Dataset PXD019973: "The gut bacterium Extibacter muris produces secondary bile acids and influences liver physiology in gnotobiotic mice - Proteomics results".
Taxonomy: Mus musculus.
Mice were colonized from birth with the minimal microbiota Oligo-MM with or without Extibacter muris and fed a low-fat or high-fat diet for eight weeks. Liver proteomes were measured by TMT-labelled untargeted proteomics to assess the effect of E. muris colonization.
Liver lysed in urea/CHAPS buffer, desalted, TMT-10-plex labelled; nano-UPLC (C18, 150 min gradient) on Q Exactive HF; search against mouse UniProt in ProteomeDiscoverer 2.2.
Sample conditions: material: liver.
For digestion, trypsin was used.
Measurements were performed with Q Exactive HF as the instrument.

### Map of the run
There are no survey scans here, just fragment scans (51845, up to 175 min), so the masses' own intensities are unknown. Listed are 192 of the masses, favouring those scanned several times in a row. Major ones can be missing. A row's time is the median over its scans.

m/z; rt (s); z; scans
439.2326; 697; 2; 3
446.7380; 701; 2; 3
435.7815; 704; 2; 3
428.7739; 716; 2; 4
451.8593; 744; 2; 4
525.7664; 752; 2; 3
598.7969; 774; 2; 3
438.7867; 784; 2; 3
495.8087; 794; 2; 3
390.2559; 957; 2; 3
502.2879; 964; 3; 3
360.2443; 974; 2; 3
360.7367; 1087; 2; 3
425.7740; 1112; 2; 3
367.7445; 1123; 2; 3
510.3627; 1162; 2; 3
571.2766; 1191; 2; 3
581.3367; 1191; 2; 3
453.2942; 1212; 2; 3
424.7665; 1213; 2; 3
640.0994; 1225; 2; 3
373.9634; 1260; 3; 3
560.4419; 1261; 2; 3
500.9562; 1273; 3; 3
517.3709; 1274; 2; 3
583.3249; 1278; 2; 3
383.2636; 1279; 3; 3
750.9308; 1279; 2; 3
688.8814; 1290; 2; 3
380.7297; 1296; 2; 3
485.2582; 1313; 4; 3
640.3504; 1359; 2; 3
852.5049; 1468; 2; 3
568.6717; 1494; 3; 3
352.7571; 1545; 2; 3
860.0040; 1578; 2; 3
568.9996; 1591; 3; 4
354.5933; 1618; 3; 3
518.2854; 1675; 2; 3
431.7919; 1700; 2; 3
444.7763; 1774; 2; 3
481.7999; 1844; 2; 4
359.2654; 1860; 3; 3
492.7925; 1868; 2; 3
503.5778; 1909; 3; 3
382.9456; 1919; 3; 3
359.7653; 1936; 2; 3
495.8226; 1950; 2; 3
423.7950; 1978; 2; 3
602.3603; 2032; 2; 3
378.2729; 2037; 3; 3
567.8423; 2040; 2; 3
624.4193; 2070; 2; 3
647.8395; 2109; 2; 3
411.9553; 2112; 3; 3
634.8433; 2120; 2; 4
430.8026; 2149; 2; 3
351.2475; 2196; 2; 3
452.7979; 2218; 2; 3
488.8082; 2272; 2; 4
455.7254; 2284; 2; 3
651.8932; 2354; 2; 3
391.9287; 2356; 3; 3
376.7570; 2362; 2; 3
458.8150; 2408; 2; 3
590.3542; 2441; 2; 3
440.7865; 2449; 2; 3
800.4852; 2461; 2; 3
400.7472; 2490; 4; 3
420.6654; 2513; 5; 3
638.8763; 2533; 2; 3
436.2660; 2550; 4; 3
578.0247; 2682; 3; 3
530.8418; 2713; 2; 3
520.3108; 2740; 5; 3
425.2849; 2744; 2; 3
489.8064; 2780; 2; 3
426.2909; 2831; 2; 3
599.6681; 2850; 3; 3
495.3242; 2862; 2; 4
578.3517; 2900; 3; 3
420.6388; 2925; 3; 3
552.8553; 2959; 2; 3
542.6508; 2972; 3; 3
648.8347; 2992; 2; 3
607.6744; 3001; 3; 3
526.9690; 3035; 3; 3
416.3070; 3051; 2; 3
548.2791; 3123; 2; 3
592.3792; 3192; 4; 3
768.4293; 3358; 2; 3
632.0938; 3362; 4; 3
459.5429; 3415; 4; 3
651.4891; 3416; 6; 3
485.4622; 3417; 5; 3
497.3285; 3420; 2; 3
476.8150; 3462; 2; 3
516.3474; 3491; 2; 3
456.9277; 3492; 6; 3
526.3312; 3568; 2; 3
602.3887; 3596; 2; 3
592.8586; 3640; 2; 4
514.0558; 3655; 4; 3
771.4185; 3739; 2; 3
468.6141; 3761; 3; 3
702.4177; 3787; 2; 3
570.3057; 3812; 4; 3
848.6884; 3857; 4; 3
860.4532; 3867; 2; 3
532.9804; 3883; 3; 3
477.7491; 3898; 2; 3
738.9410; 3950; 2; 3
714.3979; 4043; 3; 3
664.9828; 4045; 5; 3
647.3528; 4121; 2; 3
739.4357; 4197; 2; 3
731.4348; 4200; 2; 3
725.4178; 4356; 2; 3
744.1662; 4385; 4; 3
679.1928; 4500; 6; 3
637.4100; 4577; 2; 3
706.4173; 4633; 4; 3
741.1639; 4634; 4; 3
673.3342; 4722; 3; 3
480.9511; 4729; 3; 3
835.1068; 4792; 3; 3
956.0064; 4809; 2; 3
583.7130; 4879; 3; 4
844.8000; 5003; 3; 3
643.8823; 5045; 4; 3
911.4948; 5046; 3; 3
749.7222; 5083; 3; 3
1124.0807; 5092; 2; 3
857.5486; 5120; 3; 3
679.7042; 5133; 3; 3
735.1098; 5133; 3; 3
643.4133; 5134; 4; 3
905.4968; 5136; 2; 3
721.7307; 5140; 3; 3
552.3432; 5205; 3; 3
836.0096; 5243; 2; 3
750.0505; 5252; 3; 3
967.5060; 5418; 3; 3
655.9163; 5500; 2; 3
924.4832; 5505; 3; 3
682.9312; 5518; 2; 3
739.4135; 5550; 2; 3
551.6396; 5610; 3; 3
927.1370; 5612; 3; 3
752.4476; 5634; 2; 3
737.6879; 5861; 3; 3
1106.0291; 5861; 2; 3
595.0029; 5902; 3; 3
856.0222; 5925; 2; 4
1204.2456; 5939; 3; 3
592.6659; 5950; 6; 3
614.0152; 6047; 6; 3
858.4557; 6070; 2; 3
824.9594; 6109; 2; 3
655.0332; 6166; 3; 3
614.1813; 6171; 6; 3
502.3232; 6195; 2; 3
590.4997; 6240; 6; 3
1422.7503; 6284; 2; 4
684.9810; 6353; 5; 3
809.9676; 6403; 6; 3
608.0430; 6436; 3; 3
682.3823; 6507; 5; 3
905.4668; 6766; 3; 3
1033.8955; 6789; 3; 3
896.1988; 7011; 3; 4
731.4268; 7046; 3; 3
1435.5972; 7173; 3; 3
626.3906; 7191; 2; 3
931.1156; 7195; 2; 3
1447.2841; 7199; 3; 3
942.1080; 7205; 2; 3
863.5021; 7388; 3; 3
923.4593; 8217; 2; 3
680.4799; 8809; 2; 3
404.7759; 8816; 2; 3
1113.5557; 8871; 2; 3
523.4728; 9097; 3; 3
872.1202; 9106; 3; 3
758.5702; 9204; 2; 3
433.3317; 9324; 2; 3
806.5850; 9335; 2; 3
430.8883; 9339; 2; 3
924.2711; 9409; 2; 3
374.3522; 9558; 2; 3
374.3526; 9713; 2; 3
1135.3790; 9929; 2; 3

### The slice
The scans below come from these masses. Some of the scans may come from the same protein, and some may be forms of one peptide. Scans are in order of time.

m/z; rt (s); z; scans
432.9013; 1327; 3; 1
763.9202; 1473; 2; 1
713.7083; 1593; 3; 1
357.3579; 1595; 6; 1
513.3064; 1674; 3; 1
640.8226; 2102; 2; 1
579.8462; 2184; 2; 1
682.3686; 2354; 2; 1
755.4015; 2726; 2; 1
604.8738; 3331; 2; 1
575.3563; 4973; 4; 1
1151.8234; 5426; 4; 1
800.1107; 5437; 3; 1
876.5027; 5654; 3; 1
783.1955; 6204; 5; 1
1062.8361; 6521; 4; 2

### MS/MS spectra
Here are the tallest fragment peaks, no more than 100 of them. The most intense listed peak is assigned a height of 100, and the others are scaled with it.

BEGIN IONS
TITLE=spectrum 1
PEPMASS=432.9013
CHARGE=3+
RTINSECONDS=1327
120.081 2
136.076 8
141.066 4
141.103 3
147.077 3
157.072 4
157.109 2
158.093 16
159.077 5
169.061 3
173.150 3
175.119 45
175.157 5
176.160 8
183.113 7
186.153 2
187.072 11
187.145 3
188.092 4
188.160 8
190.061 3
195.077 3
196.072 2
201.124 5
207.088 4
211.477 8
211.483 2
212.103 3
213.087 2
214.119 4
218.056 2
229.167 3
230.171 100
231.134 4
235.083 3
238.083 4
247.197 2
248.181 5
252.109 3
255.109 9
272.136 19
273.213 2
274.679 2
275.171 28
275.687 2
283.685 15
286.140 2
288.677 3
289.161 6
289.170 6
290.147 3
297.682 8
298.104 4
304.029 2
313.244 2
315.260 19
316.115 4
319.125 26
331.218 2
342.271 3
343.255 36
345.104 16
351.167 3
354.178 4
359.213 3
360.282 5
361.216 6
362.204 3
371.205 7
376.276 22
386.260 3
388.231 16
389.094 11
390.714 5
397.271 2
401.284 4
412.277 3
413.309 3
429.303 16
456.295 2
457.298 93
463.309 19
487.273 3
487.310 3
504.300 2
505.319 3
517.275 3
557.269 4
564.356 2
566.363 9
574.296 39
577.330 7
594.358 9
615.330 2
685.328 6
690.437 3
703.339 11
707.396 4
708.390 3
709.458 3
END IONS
First choice: (tmt)-INHEGEVNR
Certainty: 0.99
Source protein: Histone-binding protein RBBP4 (Rbbp4, Q60972) (or a close relative)
Peak labels:
  175.119 y1
  289.161 y2
  388.231 y3
  517.275 y4
  574.296 y5
  703.339 y6
  343.255 b1
  457.298 b2
  594.358 b3
  297.682 b3^2
  362.204 b4^2
  390.714 b5^2
  157.109 y1-18
  158.093 y1-17
  272.136 y2-17
  371.205 y3-17
  557.269 y5-17
  685.328 y6-18
  577.330 b3-17
  288.677 b3-18^2
  289.170 b3-17^2
  315.260 a1
  429.303 a2
  566.363 a3
  159.077 internal EG-28
  169.061 internal EG-18
  187.072 internal EG
  214.119 internal VN
  252.109 internal NH
  286.140 internal GEV
  298.104 internal EGE-18
  316.115 internal EGE
  230.171 whole tag

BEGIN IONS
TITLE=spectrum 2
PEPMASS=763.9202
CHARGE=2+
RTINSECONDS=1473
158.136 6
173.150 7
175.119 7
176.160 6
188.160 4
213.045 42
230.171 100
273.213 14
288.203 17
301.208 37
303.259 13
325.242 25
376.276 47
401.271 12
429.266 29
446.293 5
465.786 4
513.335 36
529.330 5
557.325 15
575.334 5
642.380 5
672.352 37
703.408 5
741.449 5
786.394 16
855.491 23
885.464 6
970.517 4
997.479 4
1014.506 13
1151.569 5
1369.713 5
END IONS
First choice: (tmt)-AQQN(deam)NVEHK(tmt)
Certainty: 0.99
Source protein: Small ribosomal subunit protein eS7 (Rps7, P62082)
Peak labels:
  376.276 y1
  513.335 y2
  642.380 y3
  741.449 y4
  855.491 y5
  970.517 y6
  301.208 b1
  429.266 b2
  557.325 b3
  672.352 b4
  786.394 b5
  885.464 b6
  1014.506 b7
  1151.569 b8
  997.479 b7-17
  273.213 a1
  401.271 a2
  529.330 a3
  230.171 whole tag

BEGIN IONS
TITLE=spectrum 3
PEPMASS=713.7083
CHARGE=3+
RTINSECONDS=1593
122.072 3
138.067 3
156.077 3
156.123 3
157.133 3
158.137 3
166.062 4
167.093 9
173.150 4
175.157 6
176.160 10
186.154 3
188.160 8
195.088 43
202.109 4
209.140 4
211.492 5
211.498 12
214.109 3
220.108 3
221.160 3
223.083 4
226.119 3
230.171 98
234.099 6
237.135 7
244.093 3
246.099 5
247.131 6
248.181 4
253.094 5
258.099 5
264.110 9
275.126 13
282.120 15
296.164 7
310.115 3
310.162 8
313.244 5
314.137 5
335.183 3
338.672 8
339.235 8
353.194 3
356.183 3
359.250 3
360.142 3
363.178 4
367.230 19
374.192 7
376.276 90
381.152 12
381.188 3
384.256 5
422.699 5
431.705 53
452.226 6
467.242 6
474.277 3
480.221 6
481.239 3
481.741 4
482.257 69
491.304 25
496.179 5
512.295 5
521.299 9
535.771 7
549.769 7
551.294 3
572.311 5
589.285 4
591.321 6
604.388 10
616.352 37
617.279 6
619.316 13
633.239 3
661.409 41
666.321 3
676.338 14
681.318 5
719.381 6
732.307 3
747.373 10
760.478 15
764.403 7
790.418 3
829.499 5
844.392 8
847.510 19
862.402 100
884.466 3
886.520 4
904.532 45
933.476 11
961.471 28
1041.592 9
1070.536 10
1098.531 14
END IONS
First choice: (tmt)-HDHGADVHHGSVGLDK(tmt)
Certainty: 0.99
Source protein: Multiple coagulation factor deficiency protein 2 homolog (Mcfd2, Q8K5B2)
Peak labels:
  376.276 y1
  491.304 y2
  604.388 y3
  661.409 y4
  760.478 y5
  847.510 y6
  904.532 y7
  1041.592 y8
  521.299 y8^2
  367.230 b1
  482.257 b2
  619.316 b3
  310.162 b3^2
  676.338 b4
  338.672 b4^2
  747.373 b5
  374.192 b5^2
  862.402 b6
  431.705 b6^2
  961.471 b7
  481.239 b7^2
  1098.531 b8
  549.769 b8^2
  359.250 y1-17
  474.277 y2-17
  829.499 y6-18
  886.520 y7-18
  512.295 y8-18^2
  844.392 b6-18
  422.699 b6-18^2
  681.318 b11-18^2
  339.235 a1
  591.321 a3
  719.381 a5
  933.476 a7
  1070.536 a8
  167.093 internal HG-28
  195.088 internal HG
  209.140 internal VH-28
  237.135 internal VH
  244.093 internal GAD
  247.131 internal HH-28
  253.094 internal DH
  264.110 internal HGS-18
  275.126 internal HH
  282.120 internal HGS
  310.115 internal DHG
  381.152 internal DHGA
  381.188 internal HGSV
  230.171 whole tag

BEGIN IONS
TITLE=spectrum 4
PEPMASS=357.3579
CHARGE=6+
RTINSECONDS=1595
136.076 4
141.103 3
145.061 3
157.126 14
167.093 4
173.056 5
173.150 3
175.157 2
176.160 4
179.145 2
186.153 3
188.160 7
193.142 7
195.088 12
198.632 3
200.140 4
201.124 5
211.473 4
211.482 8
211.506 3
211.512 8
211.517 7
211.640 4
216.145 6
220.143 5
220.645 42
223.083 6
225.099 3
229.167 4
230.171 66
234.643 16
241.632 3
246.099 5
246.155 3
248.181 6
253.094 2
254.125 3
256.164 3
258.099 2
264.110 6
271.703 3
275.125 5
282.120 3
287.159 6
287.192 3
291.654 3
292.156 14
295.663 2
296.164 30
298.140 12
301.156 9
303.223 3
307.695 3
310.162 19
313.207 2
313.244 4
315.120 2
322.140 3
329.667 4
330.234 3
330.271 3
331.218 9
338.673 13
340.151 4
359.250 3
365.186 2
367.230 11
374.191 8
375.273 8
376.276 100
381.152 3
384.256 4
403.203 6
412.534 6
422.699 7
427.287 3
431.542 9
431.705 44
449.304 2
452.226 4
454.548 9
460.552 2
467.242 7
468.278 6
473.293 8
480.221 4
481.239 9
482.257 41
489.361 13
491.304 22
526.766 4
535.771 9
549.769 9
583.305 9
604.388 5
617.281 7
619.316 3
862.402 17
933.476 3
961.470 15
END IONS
Same neutral mass as scan 3, at another charge and at about the same time. The peaks in common include scan 3's b6, b6^2, b7, b7^2, b8^2, y1, y2 and y3.
First choice: (tmt)-HDHGADVHHGSVGLDK(tmt)
Certainty: 0.99
Source protein: Multiple coagulation factor deficiency protein 2 homolog (Mcfd2, Q8K5B2)
Peak labels:
  376.276 y1
  491.304 y2
  246.155 y2^2
  604.388 y3
  367.230 b1
  482.257 b2
  241.632 b2^2
  619.316 b3
  310.162 b3^2
  338.673 b4^2
  374.191 b5^2
  862.402 b6
  431.705 b6^2
  961.470 b7
  481.239 b7^2
  549.769 b8^2
  412.534 b9^3
  431.542 b10^3
  460.552 b11^3
  359.250 y1-17
  473.293 y2-18
  301.156 b3-18^2
  329.667 b4-18^2
  365.186 b5-18^2
  422.699 b6-18^2
  933.476 a7
  145.061 internal GS
  167.093 internal HG-28
  195.088 internal HG
  225.099 internal DH-28
  253.094 internal DH
  264.110 internal HGS-18
  275.125 internal HH
  282.120 internal HGS
  381.152 internal DHGA
  230.171 whole tag

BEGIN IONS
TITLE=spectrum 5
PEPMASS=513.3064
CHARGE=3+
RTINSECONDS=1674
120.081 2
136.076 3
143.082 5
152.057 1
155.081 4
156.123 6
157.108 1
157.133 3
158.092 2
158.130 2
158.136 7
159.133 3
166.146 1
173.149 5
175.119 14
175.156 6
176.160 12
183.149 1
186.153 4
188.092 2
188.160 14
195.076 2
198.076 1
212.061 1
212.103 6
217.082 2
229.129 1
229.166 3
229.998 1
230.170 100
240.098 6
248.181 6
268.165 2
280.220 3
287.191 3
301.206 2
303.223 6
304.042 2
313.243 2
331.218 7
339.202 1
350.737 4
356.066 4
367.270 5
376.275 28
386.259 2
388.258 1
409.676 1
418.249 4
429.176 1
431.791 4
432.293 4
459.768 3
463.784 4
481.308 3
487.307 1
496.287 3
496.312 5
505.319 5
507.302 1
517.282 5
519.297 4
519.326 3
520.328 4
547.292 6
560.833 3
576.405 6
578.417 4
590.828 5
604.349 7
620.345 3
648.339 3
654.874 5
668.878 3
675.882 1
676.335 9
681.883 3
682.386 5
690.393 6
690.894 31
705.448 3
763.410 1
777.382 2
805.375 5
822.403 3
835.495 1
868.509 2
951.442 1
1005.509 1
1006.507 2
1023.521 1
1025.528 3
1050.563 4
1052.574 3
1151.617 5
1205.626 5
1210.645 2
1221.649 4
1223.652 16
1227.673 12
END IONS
First choice: (tmt)-TSEEEK(tmt)K(tmt)
Certainty: 0.99
Source protein: Regulator of microtubule dynamics protein 1 (Rmdn1, Q9DCV4)
Peak labels:
  376.275 y1
  367.270 y2^2
  431.791 y3^2
  496.312 y4^2
  560.833 y5^2
  604.349 y6^2
  331.218 b1
  418.249 b2
  547.292 b3
  676.335 b4
  805.375 b5
  487.307 y4-18^2
  303.223 a1
  519.297 a3
  648.339 a4
  777.382 a5
  507.302 prec-18^3
  230.170 whole tag
  432.293 y3^2 13C

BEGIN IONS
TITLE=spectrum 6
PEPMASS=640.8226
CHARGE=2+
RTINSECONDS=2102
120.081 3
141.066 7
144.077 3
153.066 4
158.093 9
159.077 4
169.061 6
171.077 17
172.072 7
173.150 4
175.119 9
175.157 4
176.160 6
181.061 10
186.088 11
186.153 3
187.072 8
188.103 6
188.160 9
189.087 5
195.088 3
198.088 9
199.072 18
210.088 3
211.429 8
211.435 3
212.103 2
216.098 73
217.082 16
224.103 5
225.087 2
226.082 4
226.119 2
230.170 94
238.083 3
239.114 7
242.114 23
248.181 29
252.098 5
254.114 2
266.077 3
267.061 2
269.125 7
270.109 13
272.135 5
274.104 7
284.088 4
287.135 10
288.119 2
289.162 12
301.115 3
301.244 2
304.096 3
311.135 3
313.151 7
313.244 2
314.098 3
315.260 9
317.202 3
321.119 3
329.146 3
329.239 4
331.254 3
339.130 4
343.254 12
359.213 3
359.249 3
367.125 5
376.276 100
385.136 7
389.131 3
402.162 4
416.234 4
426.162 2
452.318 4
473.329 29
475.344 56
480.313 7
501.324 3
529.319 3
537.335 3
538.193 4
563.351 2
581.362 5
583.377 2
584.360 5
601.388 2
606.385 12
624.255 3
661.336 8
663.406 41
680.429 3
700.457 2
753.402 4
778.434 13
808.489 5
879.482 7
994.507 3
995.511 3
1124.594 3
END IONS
First choice: TNADTDGMVK(tmt)
Certainty: 0.99
Source protein: Dihydrolipoyl dehydrogenase, mitochondrial (Dld, O08749)
Peak labels:
  376.276 y1
  475.344 y2
  606.385 y3
  663.406 y4
  778.434 y5
  879.482 y6
  994.507 y7
  216.098 b2
  287.135 b3
  402.162 b4
  359.249 y1-17
  198.088 b2-18
  199.072 b2-17
  269.125 b3-18
  270.109 b3-17
  385.136 b4-17
  188.103 a2
  158.093 internal NA-28
  159.077 internal AD-28
  186.088 internal NA
  187.072 internal AD
  189.087 internal DT-28
  217.082 internal DT
  274.104 internal TDG
  288.119 internal ADT
  301.115 internal NAD
  304.096 internal DGM
  389.131 internal DTDG
  230.170 whole tag

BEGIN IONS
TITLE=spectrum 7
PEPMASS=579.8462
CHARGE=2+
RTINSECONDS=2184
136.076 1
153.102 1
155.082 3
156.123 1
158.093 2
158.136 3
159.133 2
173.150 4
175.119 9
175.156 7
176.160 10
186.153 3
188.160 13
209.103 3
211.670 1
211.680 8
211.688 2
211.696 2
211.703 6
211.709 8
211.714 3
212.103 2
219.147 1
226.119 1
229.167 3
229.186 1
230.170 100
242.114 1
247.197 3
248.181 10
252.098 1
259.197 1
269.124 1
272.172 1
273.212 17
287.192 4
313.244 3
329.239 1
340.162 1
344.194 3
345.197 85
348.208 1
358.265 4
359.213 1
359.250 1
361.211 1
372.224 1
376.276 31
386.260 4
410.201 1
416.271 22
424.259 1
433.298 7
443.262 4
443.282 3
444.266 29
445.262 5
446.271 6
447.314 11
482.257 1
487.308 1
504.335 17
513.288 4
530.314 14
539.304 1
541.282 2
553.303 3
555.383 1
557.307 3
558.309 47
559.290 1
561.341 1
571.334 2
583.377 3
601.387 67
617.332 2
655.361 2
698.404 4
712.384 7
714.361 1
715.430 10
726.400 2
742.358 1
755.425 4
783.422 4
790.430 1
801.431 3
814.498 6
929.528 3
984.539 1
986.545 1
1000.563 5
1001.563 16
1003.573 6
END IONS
First choice: (tmt)-DVNPGAK(tmt)
Certainty: 0.99
Source protein: Serine/arginine repetitive matrix protein 2 (Srrm2, Q8BTI8)
Peak labels:
  376.276 y1
  447.314 y2
  504.335 y3
  601.387 y4
  715.430 y5
  814.498 y6
  345.197 b1
  444.266 b2
  558.309 b3
  655.361 b4
  712.384 b5
  783.422 b6
  358.265 y1-18
  359.250 y1-17
  487.308 y3-17
  583.377 y4-18
  698.404 y5-17
  541.282 b3-17
  416.271 a2
  530.314 a3
  755.425 a6
  571.334 prec-17^2
  155.082 internal PG
  212.103 internal NP
  226.119 internal PGA
  269.124 internal NPG
  340.162 internal NPGA
  230.170 whole tag

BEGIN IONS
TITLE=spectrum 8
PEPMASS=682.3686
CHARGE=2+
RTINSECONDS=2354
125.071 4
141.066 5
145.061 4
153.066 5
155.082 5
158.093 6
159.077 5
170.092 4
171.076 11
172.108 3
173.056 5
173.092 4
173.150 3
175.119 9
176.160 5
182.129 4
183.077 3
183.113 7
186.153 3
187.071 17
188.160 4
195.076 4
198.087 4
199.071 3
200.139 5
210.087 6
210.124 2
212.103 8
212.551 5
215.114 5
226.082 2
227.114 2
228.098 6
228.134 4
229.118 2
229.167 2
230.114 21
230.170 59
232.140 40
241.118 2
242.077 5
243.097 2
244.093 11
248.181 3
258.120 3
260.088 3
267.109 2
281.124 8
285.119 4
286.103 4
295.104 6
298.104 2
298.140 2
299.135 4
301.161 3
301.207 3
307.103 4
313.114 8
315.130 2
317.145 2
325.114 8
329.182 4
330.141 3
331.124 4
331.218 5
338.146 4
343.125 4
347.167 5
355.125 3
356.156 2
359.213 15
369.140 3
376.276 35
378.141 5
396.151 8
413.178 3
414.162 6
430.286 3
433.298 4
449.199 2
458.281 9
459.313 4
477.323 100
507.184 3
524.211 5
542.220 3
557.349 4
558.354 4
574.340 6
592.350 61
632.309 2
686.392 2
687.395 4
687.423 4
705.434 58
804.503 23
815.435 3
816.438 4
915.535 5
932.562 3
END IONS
First choice: ADGSTQVIDTK(tmt)
Certainty: 0.99
Source protein: Dihydrolipoyl dehydrogenase, mitochondrial (Dld, O08749)
Peak labels:
  376.276 y1
  477.323 y2
  592.350 y3
  705.434 y4
  804.503 y5
  932.562 y6
  187.071 b2
  244.093 b3
  331.124 b4
  459.313 y2-18
  574.340 y3-18
  687.423 y4-18
  915.535 y6-17
  226.082 b3-18
  313.114 b4-18
  414.162 b5-18
  542.220 b6-18
  159.077 a2
  145.061 internal GS
  173.056 internal DG
  200.139 internal QV-28
  212.103 internal TQ-18
  228.134 internal QV
  229.118 internal ID
  230.114 internal TQ
  242.077 internal DGS-18
  260.088 internal DGS
  299.135 internal STQ-18
  317.145 internal STQ
  329.182 internal TQV
  230.170 whole tag

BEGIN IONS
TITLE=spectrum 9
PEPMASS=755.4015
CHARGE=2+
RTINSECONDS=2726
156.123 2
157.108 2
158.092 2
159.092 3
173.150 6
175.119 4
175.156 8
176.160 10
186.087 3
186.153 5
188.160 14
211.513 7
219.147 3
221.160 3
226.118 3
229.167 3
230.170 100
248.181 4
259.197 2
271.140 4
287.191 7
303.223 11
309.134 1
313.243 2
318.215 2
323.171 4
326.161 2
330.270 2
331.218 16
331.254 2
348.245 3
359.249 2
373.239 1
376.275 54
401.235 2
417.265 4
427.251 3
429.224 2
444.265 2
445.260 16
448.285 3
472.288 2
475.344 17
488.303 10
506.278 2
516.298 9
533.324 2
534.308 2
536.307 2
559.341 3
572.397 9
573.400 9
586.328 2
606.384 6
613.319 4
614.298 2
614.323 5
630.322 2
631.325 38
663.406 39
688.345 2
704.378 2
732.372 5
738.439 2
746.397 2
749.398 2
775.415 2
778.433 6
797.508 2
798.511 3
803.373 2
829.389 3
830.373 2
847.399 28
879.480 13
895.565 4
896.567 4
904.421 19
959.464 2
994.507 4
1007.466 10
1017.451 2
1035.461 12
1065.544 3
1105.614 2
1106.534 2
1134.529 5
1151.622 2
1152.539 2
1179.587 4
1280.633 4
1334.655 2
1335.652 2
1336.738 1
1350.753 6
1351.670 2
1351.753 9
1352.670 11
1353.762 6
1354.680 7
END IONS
Relative to scan 6, the neutral mass is about 229.16 Da heavier. The peaks in common include that scan's y1, y2, y3, y4, y5, y6 and y7. Shifted by that mass: that scan's b2 to 445.260, b3 to 516.298, b4 to 631.325.
First choice: (tmt)-TNADTDGMVK(tmt)
Certainty: 0.99
Source protein: Dihydrolipoyl dehydrogenase, mitochondrial (Dld, O08749)
Peak labels:
  376.275 y1
  475.344 y2
  606.384 y3
  663.406 y4
  778.433 y5
  879.480 y6
  994.507 y7
  1065.544 y8
  1179.587 y9
  331.218 b1
  445.260 b2
  516.298 b3
  631.325 b4
  732.372 b5
  847.399 b6
  904.421 b7
  1035.461 b8
  1134.529 b9
  359.249 y1-17
  427.251 b2-18
  613.319 b4-18
  614.298 b4-17
  829.389 b6-18
  830.373 b6-17
  1017.451 b8-18
  303.223 a1
  417.265 a2
  488.303 a3
  704.378 a5
  1007.466 a8
  1106.534 a9
  746.397 prec-18^2
  158.092 internal NA-28
  186.087 internal NA
  230.170 whole tag

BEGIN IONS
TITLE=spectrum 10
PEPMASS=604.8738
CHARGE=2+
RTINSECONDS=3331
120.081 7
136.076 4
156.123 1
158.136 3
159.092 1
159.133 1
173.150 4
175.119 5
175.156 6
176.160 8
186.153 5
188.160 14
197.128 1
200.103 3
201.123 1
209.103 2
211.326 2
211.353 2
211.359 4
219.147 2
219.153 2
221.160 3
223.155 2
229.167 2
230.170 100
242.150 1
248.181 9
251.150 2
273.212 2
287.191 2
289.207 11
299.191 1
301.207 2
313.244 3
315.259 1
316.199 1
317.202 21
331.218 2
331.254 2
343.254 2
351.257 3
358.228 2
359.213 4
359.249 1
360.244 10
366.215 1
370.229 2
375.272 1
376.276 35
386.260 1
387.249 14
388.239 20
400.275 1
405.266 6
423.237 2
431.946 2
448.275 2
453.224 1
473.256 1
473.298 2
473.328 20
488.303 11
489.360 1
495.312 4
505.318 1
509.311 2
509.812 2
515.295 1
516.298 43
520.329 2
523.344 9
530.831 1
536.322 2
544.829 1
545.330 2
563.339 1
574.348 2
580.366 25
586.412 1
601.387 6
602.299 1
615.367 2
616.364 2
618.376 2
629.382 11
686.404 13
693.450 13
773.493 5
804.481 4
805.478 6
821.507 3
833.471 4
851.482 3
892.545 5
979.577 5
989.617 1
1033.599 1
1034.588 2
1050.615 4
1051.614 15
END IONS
First choice: (tmt)-SAQLGFK(tmt)
Certainty: 0.99
Source protein: Dihydrolipoyl dehydrogenase, mitochondrial (Dld, O08749)
Peak labels:
  376.276 y1
  523.344 y2
  580.366 y3
  693.450 y4
  821.507 y5
  892.545 y6
  317.202 b1
  388.239 b2
  516.298 b3
  629.382 b4
  686.404 b5
  833.471 b6
  359.249 y1-17
  563.339 y3-17
  804.481 y5-17
  370.229 b2-18
  289.207 a1
  360.244 a2
  488.303 a3
  601.387 a4
  805.478 a6
  200.103 internal AQ
  242.150 internal QL
  120.081 imm F
  230.170 whole tag

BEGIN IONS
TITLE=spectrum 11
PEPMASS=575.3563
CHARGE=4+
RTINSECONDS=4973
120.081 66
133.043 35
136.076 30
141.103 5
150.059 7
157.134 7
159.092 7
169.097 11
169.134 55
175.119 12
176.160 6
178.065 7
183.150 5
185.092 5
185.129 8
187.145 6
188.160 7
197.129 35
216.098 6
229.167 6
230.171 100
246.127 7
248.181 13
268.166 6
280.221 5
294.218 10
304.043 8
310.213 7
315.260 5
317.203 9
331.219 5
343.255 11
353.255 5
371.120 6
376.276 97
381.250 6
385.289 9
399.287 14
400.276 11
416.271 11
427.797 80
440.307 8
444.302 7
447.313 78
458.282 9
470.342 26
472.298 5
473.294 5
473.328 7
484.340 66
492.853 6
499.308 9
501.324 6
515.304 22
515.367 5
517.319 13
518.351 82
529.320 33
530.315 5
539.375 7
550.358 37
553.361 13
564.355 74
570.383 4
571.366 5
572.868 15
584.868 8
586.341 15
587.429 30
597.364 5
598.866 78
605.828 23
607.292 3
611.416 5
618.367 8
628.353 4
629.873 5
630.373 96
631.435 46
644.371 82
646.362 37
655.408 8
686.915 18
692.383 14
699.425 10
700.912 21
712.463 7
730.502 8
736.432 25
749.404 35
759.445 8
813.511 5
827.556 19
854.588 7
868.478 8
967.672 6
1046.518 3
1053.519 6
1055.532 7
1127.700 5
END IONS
First choice: (tmt)-K(tmt)PIGLC(cam)C(cam)IAPVLAAK(tmt)
Certainty: 0.99
Source protein: Glutamine amidotransferase-like class 1 domain-containing protein 3, mitochondrial (Gatd3, Q9D172)
Peak labels:
  376.276 y1
  447.313 y2
  518.351 y3
  631.435 y4
  730.502 y5
  827.556 y6
  587.429 b1
  294.218 b1^2
  399.287 b3^2
  854.588 b4
  427.797 b4^2
  967.672 b5
  484.340 b5^2
  1127.700 b6
  564.355 b6^2
  644.371 b7^2
  700.912 b8^2
  736.432 b9^2
  501.324 y3-17
  268.166 internal PIG
  310.213 internal PVL
  381.250 internal PIGL
  133.043 imm C(cam)
  230.171 whole tag

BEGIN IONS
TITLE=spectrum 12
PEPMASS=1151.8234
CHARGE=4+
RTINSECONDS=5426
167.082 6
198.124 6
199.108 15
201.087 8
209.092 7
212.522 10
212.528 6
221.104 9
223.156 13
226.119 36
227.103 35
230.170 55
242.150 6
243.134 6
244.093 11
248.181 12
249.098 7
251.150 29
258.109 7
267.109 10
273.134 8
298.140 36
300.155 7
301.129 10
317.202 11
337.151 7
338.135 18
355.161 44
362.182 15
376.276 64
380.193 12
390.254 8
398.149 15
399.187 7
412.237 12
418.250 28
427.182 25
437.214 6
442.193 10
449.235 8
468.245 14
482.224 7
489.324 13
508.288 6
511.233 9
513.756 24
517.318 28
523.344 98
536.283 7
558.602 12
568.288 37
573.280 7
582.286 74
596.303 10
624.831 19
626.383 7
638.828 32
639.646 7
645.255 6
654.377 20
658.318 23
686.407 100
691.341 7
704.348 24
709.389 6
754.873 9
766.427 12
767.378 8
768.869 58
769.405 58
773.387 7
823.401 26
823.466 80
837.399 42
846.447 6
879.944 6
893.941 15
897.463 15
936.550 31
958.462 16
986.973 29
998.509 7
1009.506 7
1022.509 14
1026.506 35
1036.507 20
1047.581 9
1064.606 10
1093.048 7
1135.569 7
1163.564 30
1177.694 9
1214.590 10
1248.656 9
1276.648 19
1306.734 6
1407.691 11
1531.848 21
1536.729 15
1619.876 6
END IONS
First choice: (tmt)-STVHDQEHIMEHLEGVIDQPEAEMSPQELQLHYFK(tmt) via the M+1 peak
Certainty: 0.99
Source protein: Multiple coagulation factor deficiency protein 2 homolog (Mcfd2, Q8K5B2)
Peak labels:
  376.276 y1
  523.344 y2
  686.407 y3
  823.466 y4
  412.237 y4^2
  936.550 y5
  1064.606 y6
  1177.694 y7
  1306.734 y8
  1531.848 y10
  766.427 y10^2
  317.202 b1
  418.250 b2
  517.318 b3
  654.377 b4
  769.405 b5
  897.463 b6
  449.235 b6^2
  1026.506 b7
  513.756 b7^2
  1163.564 b8
  582.286 b8^2
  1276.648 b9
  638.828 b9^2
  1407.691 b10
  704.348 b10^2
  1536.729 b11
  768.869 b11^2
  837.399 b12^2
  558.602 b12^3
  893.941 b13^2
  958.462 b14^2
  986.973 b15^2
  658.318 b15^3
  1036.507 b16^2
  691.341 b16^3
  1093.048 b17^2
  767.378 b18^3
  1214.590 b19^2
  1047.581 y6-17
  709.389 y9-17^2
  573.280 b8-18^2
  390.254 a2
  489.324 a3
  626.383 a4
  998.509 a7
  1135.569 a8
  1248.656 a9
  198.124 internal QP-28
  199.108 internal PE-28
  201.087 internal EA
  209.092 internal PE-18
  223.156 internal HI-28
  226.119 internal QP
  227.103 internal PE
  242.150 internal LQ
  243.134 internal LE
  244.093 internal DQ
  249.098 internal EH-18
  251.150 internal HI
  258.109 internal QE
  267.109 internal EH
  273.134 internal HY-28
  298.140 internal PEA
  300.155 internal LEG
  301.129 internal HY
  337.151 internal QPE-18
  355.161 internal QPE
  362.182 internal EHI-18
  380.193 internal EHI
  398.149 internal MEH
  427.182 internal PEAE
  437.214 internal HLEG
  442.193 internal SPQE
  468.245 internal PQEL
  511.233 internal EHIM
  596.303 internal PQELQ
  645.255 internal PEAEMS
  230.170 whole tag

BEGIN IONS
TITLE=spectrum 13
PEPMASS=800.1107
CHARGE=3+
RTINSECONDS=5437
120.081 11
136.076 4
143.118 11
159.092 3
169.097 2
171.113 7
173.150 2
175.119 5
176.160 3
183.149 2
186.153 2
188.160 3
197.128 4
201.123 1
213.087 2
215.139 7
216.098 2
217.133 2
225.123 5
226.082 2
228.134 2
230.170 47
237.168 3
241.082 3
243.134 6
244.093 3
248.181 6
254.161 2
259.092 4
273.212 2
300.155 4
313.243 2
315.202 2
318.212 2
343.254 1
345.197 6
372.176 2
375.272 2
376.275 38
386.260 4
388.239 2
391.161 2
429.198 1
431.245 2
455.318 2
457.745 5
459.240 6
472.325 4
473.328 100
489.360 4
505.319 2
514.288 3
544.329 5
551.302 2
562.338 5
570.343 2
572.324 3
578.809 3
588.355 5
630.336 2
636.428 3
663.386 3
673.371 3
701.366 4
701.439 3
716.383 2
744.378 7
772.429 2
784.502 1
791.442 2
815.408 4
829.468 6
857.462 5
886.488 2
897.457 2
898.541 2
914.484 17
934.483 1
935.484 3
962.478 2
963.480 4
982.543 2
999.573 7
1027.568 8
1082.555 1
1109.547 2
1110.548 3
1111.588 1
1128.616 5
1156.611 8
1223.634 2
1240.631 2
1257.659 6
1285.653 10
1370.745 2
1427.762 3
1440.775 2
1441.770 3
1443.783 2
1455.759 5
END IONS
First choice: RPFTQNLGLEELGIELDPK(tmt)
Certainty: 0.99
Source protein: Dihydrolipoyl dehydrogenase, mitochondrial (Dld, O08749)
Peak labels:
  376.275 y1
  473.328 y2
  237.168 y2^2
  588.355 y3
  701.439 y4
  254.161 b2
  630.336 b5
  744.378 b6
  857.462 b7
  914.484 b8
  457.745 b8^2
  1027.568 b9
  514.288 b9^2
  1156.611 b10
  578.809 b10^2
  1285.653 b11
  1455.759 b13
  455.318 y2-18
  570.343 y3-18
  897.457 b8-17
  716.383 a6
  829.468 a7
  886.488 a8
  999.573 a9
  1128.616 a10
  1257.659 a11
  1427.762 a13
  143.118 internal LG-28
  171.113 internal LG
  213.087 internal DP
  215.139 internal LE-28
  225.123 internal LE-18
  228.134 internal NL
  241.082 internal EE-18
  243.134 internal LE
  259.092 internal EE
  300.155 internal GLE
  372.176 internal LEE
  429.198 internal GLEE
  701.366 internal PFTQNL
  120.081 imm F
  230.170 whole tag

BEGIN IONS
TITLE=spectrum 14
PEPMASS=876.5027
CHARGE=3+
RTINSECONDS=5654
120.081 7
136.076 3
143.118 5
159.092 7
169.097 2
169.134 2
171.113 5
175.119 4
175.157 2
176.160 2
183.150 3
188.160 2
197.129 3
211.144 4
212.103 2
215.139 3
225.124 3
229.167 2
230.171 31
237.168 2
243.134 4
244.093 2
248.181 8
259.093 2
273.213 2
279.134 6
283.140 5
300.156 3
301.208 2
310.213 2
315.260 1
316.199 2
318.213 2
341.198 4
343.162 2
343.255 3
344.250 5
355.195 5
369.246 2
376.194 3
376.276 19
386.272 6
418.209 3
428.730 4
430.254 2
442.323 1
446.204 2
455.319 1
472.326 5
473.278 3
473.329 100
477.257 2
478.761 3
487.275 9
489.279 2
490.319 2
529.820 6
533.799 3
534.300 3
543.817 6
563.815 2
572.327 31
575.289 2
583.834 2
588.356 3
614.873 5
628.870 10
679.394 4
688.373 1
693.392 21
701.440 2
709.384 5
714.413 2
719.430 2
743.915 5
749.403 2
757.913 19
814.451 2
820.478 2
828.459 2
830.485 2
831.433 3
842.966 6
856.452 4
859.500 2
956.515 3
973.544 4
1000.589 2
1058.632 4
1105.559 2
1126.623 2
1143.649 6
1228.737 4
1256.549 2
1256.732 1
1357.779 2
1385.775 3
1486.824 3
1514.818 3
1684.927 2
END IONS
Against scan 13, this peptide measures about 229.18 Da heavier. Recurring here: scan 13's y1, y2, y2^2, y3 and y4. Shifted by that mass, divided by the ion's charge: that scan's b5 to 859.500, b6 to 973.544, b8 to 1143.649, b8^2 to 572.327, b9 to 1256.732.
First choice: (tmt)-RPFTQNLGLEELGIELDPK(tmt)
Certainty: 0.99
Source protein: Dihydrolipoyl dehydrogenase, mitochondrial (Dld, O08749)
Peak labels:
  376.276 y1
  473.329 y2
  237.168 y2^2
  588.356 y3
  701.440 y4
  830.485 y5
  1000.589 y7
  386.272 b1
  859.500 b5
  430.254 b5^2
  973.544 b6
  487.275 b6^2
  543.817 b7^2
  1143.649 b8
  572.327 b8^2
  1256.732 b9
  628.870 b9^2
  1385.775 b10
  693.392 b10^2
  1514.818 b11
  757.913 b11^2
  814.451 b12^2
  1684.927 b13
  842.966 b13^2
  455.319 y2-18
  714.413 b4-17
  956.515 b6-17
  478.761 b6-17^2
  563.815 b8-17^2
  749.403 b11-17^2
  1228.737 a9
  1357.779 a10
  1486.824 a11
  143.118 internal LG-28
  171.113 internal LG
  215.139 internal LE-28
  225.124 internal LE-18
  243.134 internal LE
  259.093 internal EE
  300.156 internal GLE
  120.081 imm F
  230.171 whole tag
Probable second peptide in the scan: (tmt)-LNDHFPLVVWQTGSGTQTNMNVNEVISNR (4+, m/z 875.69): y1 175.119, y3 376.194, y4 489.279, b4 709.384, y7 831.433, b5 856.452

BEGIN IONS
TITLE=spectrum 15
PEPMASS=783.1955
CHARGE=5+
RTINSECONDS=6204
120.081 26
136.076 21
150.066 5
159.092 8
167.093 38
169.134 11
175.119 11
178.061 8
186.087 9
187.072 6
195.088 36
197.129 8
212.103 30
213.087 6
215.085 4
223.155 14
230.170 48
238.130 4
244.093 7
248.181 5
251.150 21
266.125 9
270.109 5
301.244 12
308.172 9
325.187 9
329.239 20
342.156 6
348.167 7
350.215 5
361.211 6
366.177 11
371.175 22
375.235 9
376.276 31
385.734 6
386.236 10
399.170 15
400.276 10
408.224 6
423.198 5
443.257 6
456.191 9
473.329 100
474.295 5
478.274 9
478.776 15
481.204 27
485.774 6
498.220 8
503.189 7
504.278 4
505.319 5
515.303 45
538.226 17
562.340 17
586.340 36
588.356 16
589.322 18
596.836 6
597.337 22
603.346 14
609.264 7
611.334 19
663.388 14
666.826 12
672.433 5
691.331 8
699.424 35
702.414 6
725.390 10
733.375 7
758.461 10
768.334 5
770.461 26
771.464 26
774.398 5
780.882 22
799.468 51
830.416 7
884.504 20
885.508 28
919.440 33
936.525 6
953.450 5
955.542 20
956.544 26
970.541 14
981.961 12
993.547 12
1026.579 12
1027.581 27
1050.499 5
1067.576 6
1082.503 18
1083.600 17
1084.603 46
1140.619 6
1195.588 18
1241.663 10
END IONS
First choice: (tmt)-MLDSGADYLHLDVMDGHFVPNITFGHPVVESLR via the M+1 peak
Certainty: 0.95
Source protein: Ribulose-phosphate 3-epimerase (Rpe, Q8VEE0)
Peak labels:
  175.119 y1
  375.235 y3
  504.278 y4
  603.346 y5
  702.414 y6
  799.468 y7
  936.525 y8
  993.547 y9
  1140.619 y10
  1241.663 y11
  361.211 b1
  474.295 b2
  589.322 b3
  733.375 b5
  919.440 b7
  1082.503 b8
  1195.588 b9
  666.826 b10^2
  780.882 b12^2
  830.416 b13^2
  953.450 b15^2
  981.961 b16^2
  1050.499 b17^2
  244.093 internal GAD
  325.187 internal PNI
  342.156 internal GHF
  366.177 internal HLD
  120.081 imm F
  136.076 imm Y
  230.170 whole tag

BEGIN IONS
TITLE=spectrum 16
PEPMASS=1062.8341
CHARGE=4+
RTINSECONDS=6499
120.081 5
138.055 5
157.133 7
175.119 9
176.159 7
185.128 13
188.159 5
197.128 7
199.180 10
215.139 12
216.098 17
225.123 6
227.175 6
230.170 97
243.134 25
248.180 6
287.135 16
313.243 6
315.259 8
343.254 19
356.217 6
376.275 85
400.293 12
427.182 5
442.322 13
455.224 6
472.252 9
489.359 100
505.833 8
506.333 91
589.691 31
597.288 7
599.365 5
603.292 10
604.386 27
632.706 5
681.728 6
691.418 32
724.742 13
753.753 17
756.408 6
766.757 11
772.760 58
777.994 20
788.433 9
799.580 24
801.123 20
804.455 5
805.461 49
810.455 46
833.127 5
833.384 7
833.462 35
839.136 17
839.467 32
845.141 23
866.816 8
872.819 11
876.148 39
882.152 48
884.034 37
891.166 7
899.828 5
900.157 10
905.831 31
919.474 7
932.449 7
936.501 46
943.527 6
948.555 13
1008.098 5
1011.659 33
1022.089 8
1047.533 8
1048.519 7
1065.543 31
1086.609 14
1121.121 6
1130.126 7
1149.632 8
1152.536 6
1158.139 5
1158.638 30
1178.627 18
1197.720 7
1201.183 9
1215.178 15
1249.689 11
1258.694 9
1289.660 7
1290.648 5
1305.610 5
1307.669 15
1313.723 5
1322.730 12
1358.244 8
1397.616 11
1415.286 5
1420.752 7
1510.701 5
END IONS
First choice: (tmt)-IVK(tmt)PN(deam)GEK(tmt)PDEFESGISQALLELEMNSDLK(tmt)
Certainty: 0.98
Source protein: Small ribosomal subunit protein eS7 (Rps7, P62082)
Peak labels:
  376.275 y1
  489.359 y2
  604.386 y3
  691.418 y4
  805.461 y5
  936.501 y6
  1065.543 y7
  1178.627 y8
  1307.669 y9
  1420.752 y10
  343.254 b1
  442.322 b2
  799.580 b3
  400.293 b3^2
  1011.659 b5
  506.333 b5^2
  1197.720 b7
  599.365 b7^2
  777.994 b8^2
  884.034 b10^2
  589.691 b10^3
  948.555 b11^2
  632.706 b11^3
  1022.089 b12^2
  681.728 b12^3
  1086.609 b13^2
  724.742 b13^3
  1130.126 b14^2
  753.753 b14^3
  1158.638 b15^2
  772.760 b15^3
  1215.178 b16^2
  810.455 b16^3
  1258.694 b17^2
  839.467 b17^3
  1322.730 b18^2
  882.152 b18^3
  1358.244 b19^2
  905.831 b19^3
  943.527 b20^3
  788.433 y5-17
  919.474 y6-17
  1047.533 y7-18
  1048.519 y7-17
  1289.660 y9-18
  1290.648 y9-17
  1121.121 b14-18^2
  1149.632 b15-18^2
  1249.689 b17-18^2
  1313.723 b18-18^2
  315.259 a1
  157.133 internal AL-28
  185.128 internal AL
  199.180 internal LL-28
  215.139 internal LE-28
  216.098 internal SQ
  225.123 internal LE-18
  227.175 internal LL
  243.134 internal LE
  287.135 internal SQA
  356.217 internal LLE
  756.408 internal PN(deam)GEK(tmt)
  120.081 imm F
  230.170 whole tag

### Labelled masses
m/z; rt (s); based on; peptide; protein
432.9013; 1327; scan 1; (tmt)-INHEGEVNR; Rbbp4 (or a close relative)
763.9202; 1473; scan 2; (tmt)-AQQN(deam)NVEHK(tmt); Rps7
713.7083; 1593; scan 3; (tmt)-HDHGADVHHGSVGLDK(tmt); Mcfd2
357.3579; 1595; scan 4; (tmt)-HDHGADVHHGSVGLDK(tmt); Mcfd2
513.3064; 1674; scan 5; (tmt)-TSEEEK(tmt)K(tmt); Rmdn1
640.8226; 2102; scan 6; TNADTDGMVK(tmt); Dld
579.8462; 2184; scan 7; (tmt)-DVNPGAK(tmt); Srrm2
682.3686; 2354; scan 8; ADGSTQVIDTK(tmt); Dld
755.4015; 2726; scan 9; (tmt)-TNADTDGMVK(tmt); Dld
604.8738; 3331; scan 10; (tmt)-SAQLGFK(tmt); Dld
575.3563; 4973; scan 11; (tmt)-K(tmt)PIGLC(cam)C(cam)IAPVLAAK(tmt); Gatd3
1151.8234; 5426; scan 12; (tmt)-STVHDQEHIMEHLEGVIDQPEAEMSPQELQLHYFK(tmt) via the M+1 peak; Mcfd2
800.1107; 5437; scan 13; RPFTQNLGLEELGIELDPK(tmt); Dld
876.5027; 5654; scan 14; (tmt)-RPFTQNLGLEELGIELDPK(tmt); Dld
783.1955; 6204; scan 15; (tmt)-MLDSGADYLHLDVMDGHFVPNITFGHPVVESLR via the M+1 peak; Rpe
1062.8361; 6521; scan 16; (tmt)-IVK(tmt)PN(deam)GEK(tmt)PDEFESGISQALLELEMNSDLK(tmt); Rps7

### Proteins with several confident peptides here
- Scans 2 and 16: 2 peptides of Small ribosomal subunit protein eS7 (Rps7, P62082). These scans cover residues 8-37 and 161-169 of its 194 residues.
- Scans 3, 4 and 12: 2 peptides of Multiple coagulation factor deficiency protein 2 homolog (Mcfd2, Q8K5B2). These scans cover residues 27-77 of its 145 residues.
- Scans 6, 8, 9, 10, 13 and 14: 4 peptides of Dihydrolipoyl dehydrogenase, mitochondrial (Dld, O08749). These scans cover residues 60-66, 167-177, 316-334 and 431-440 of its 509 residues.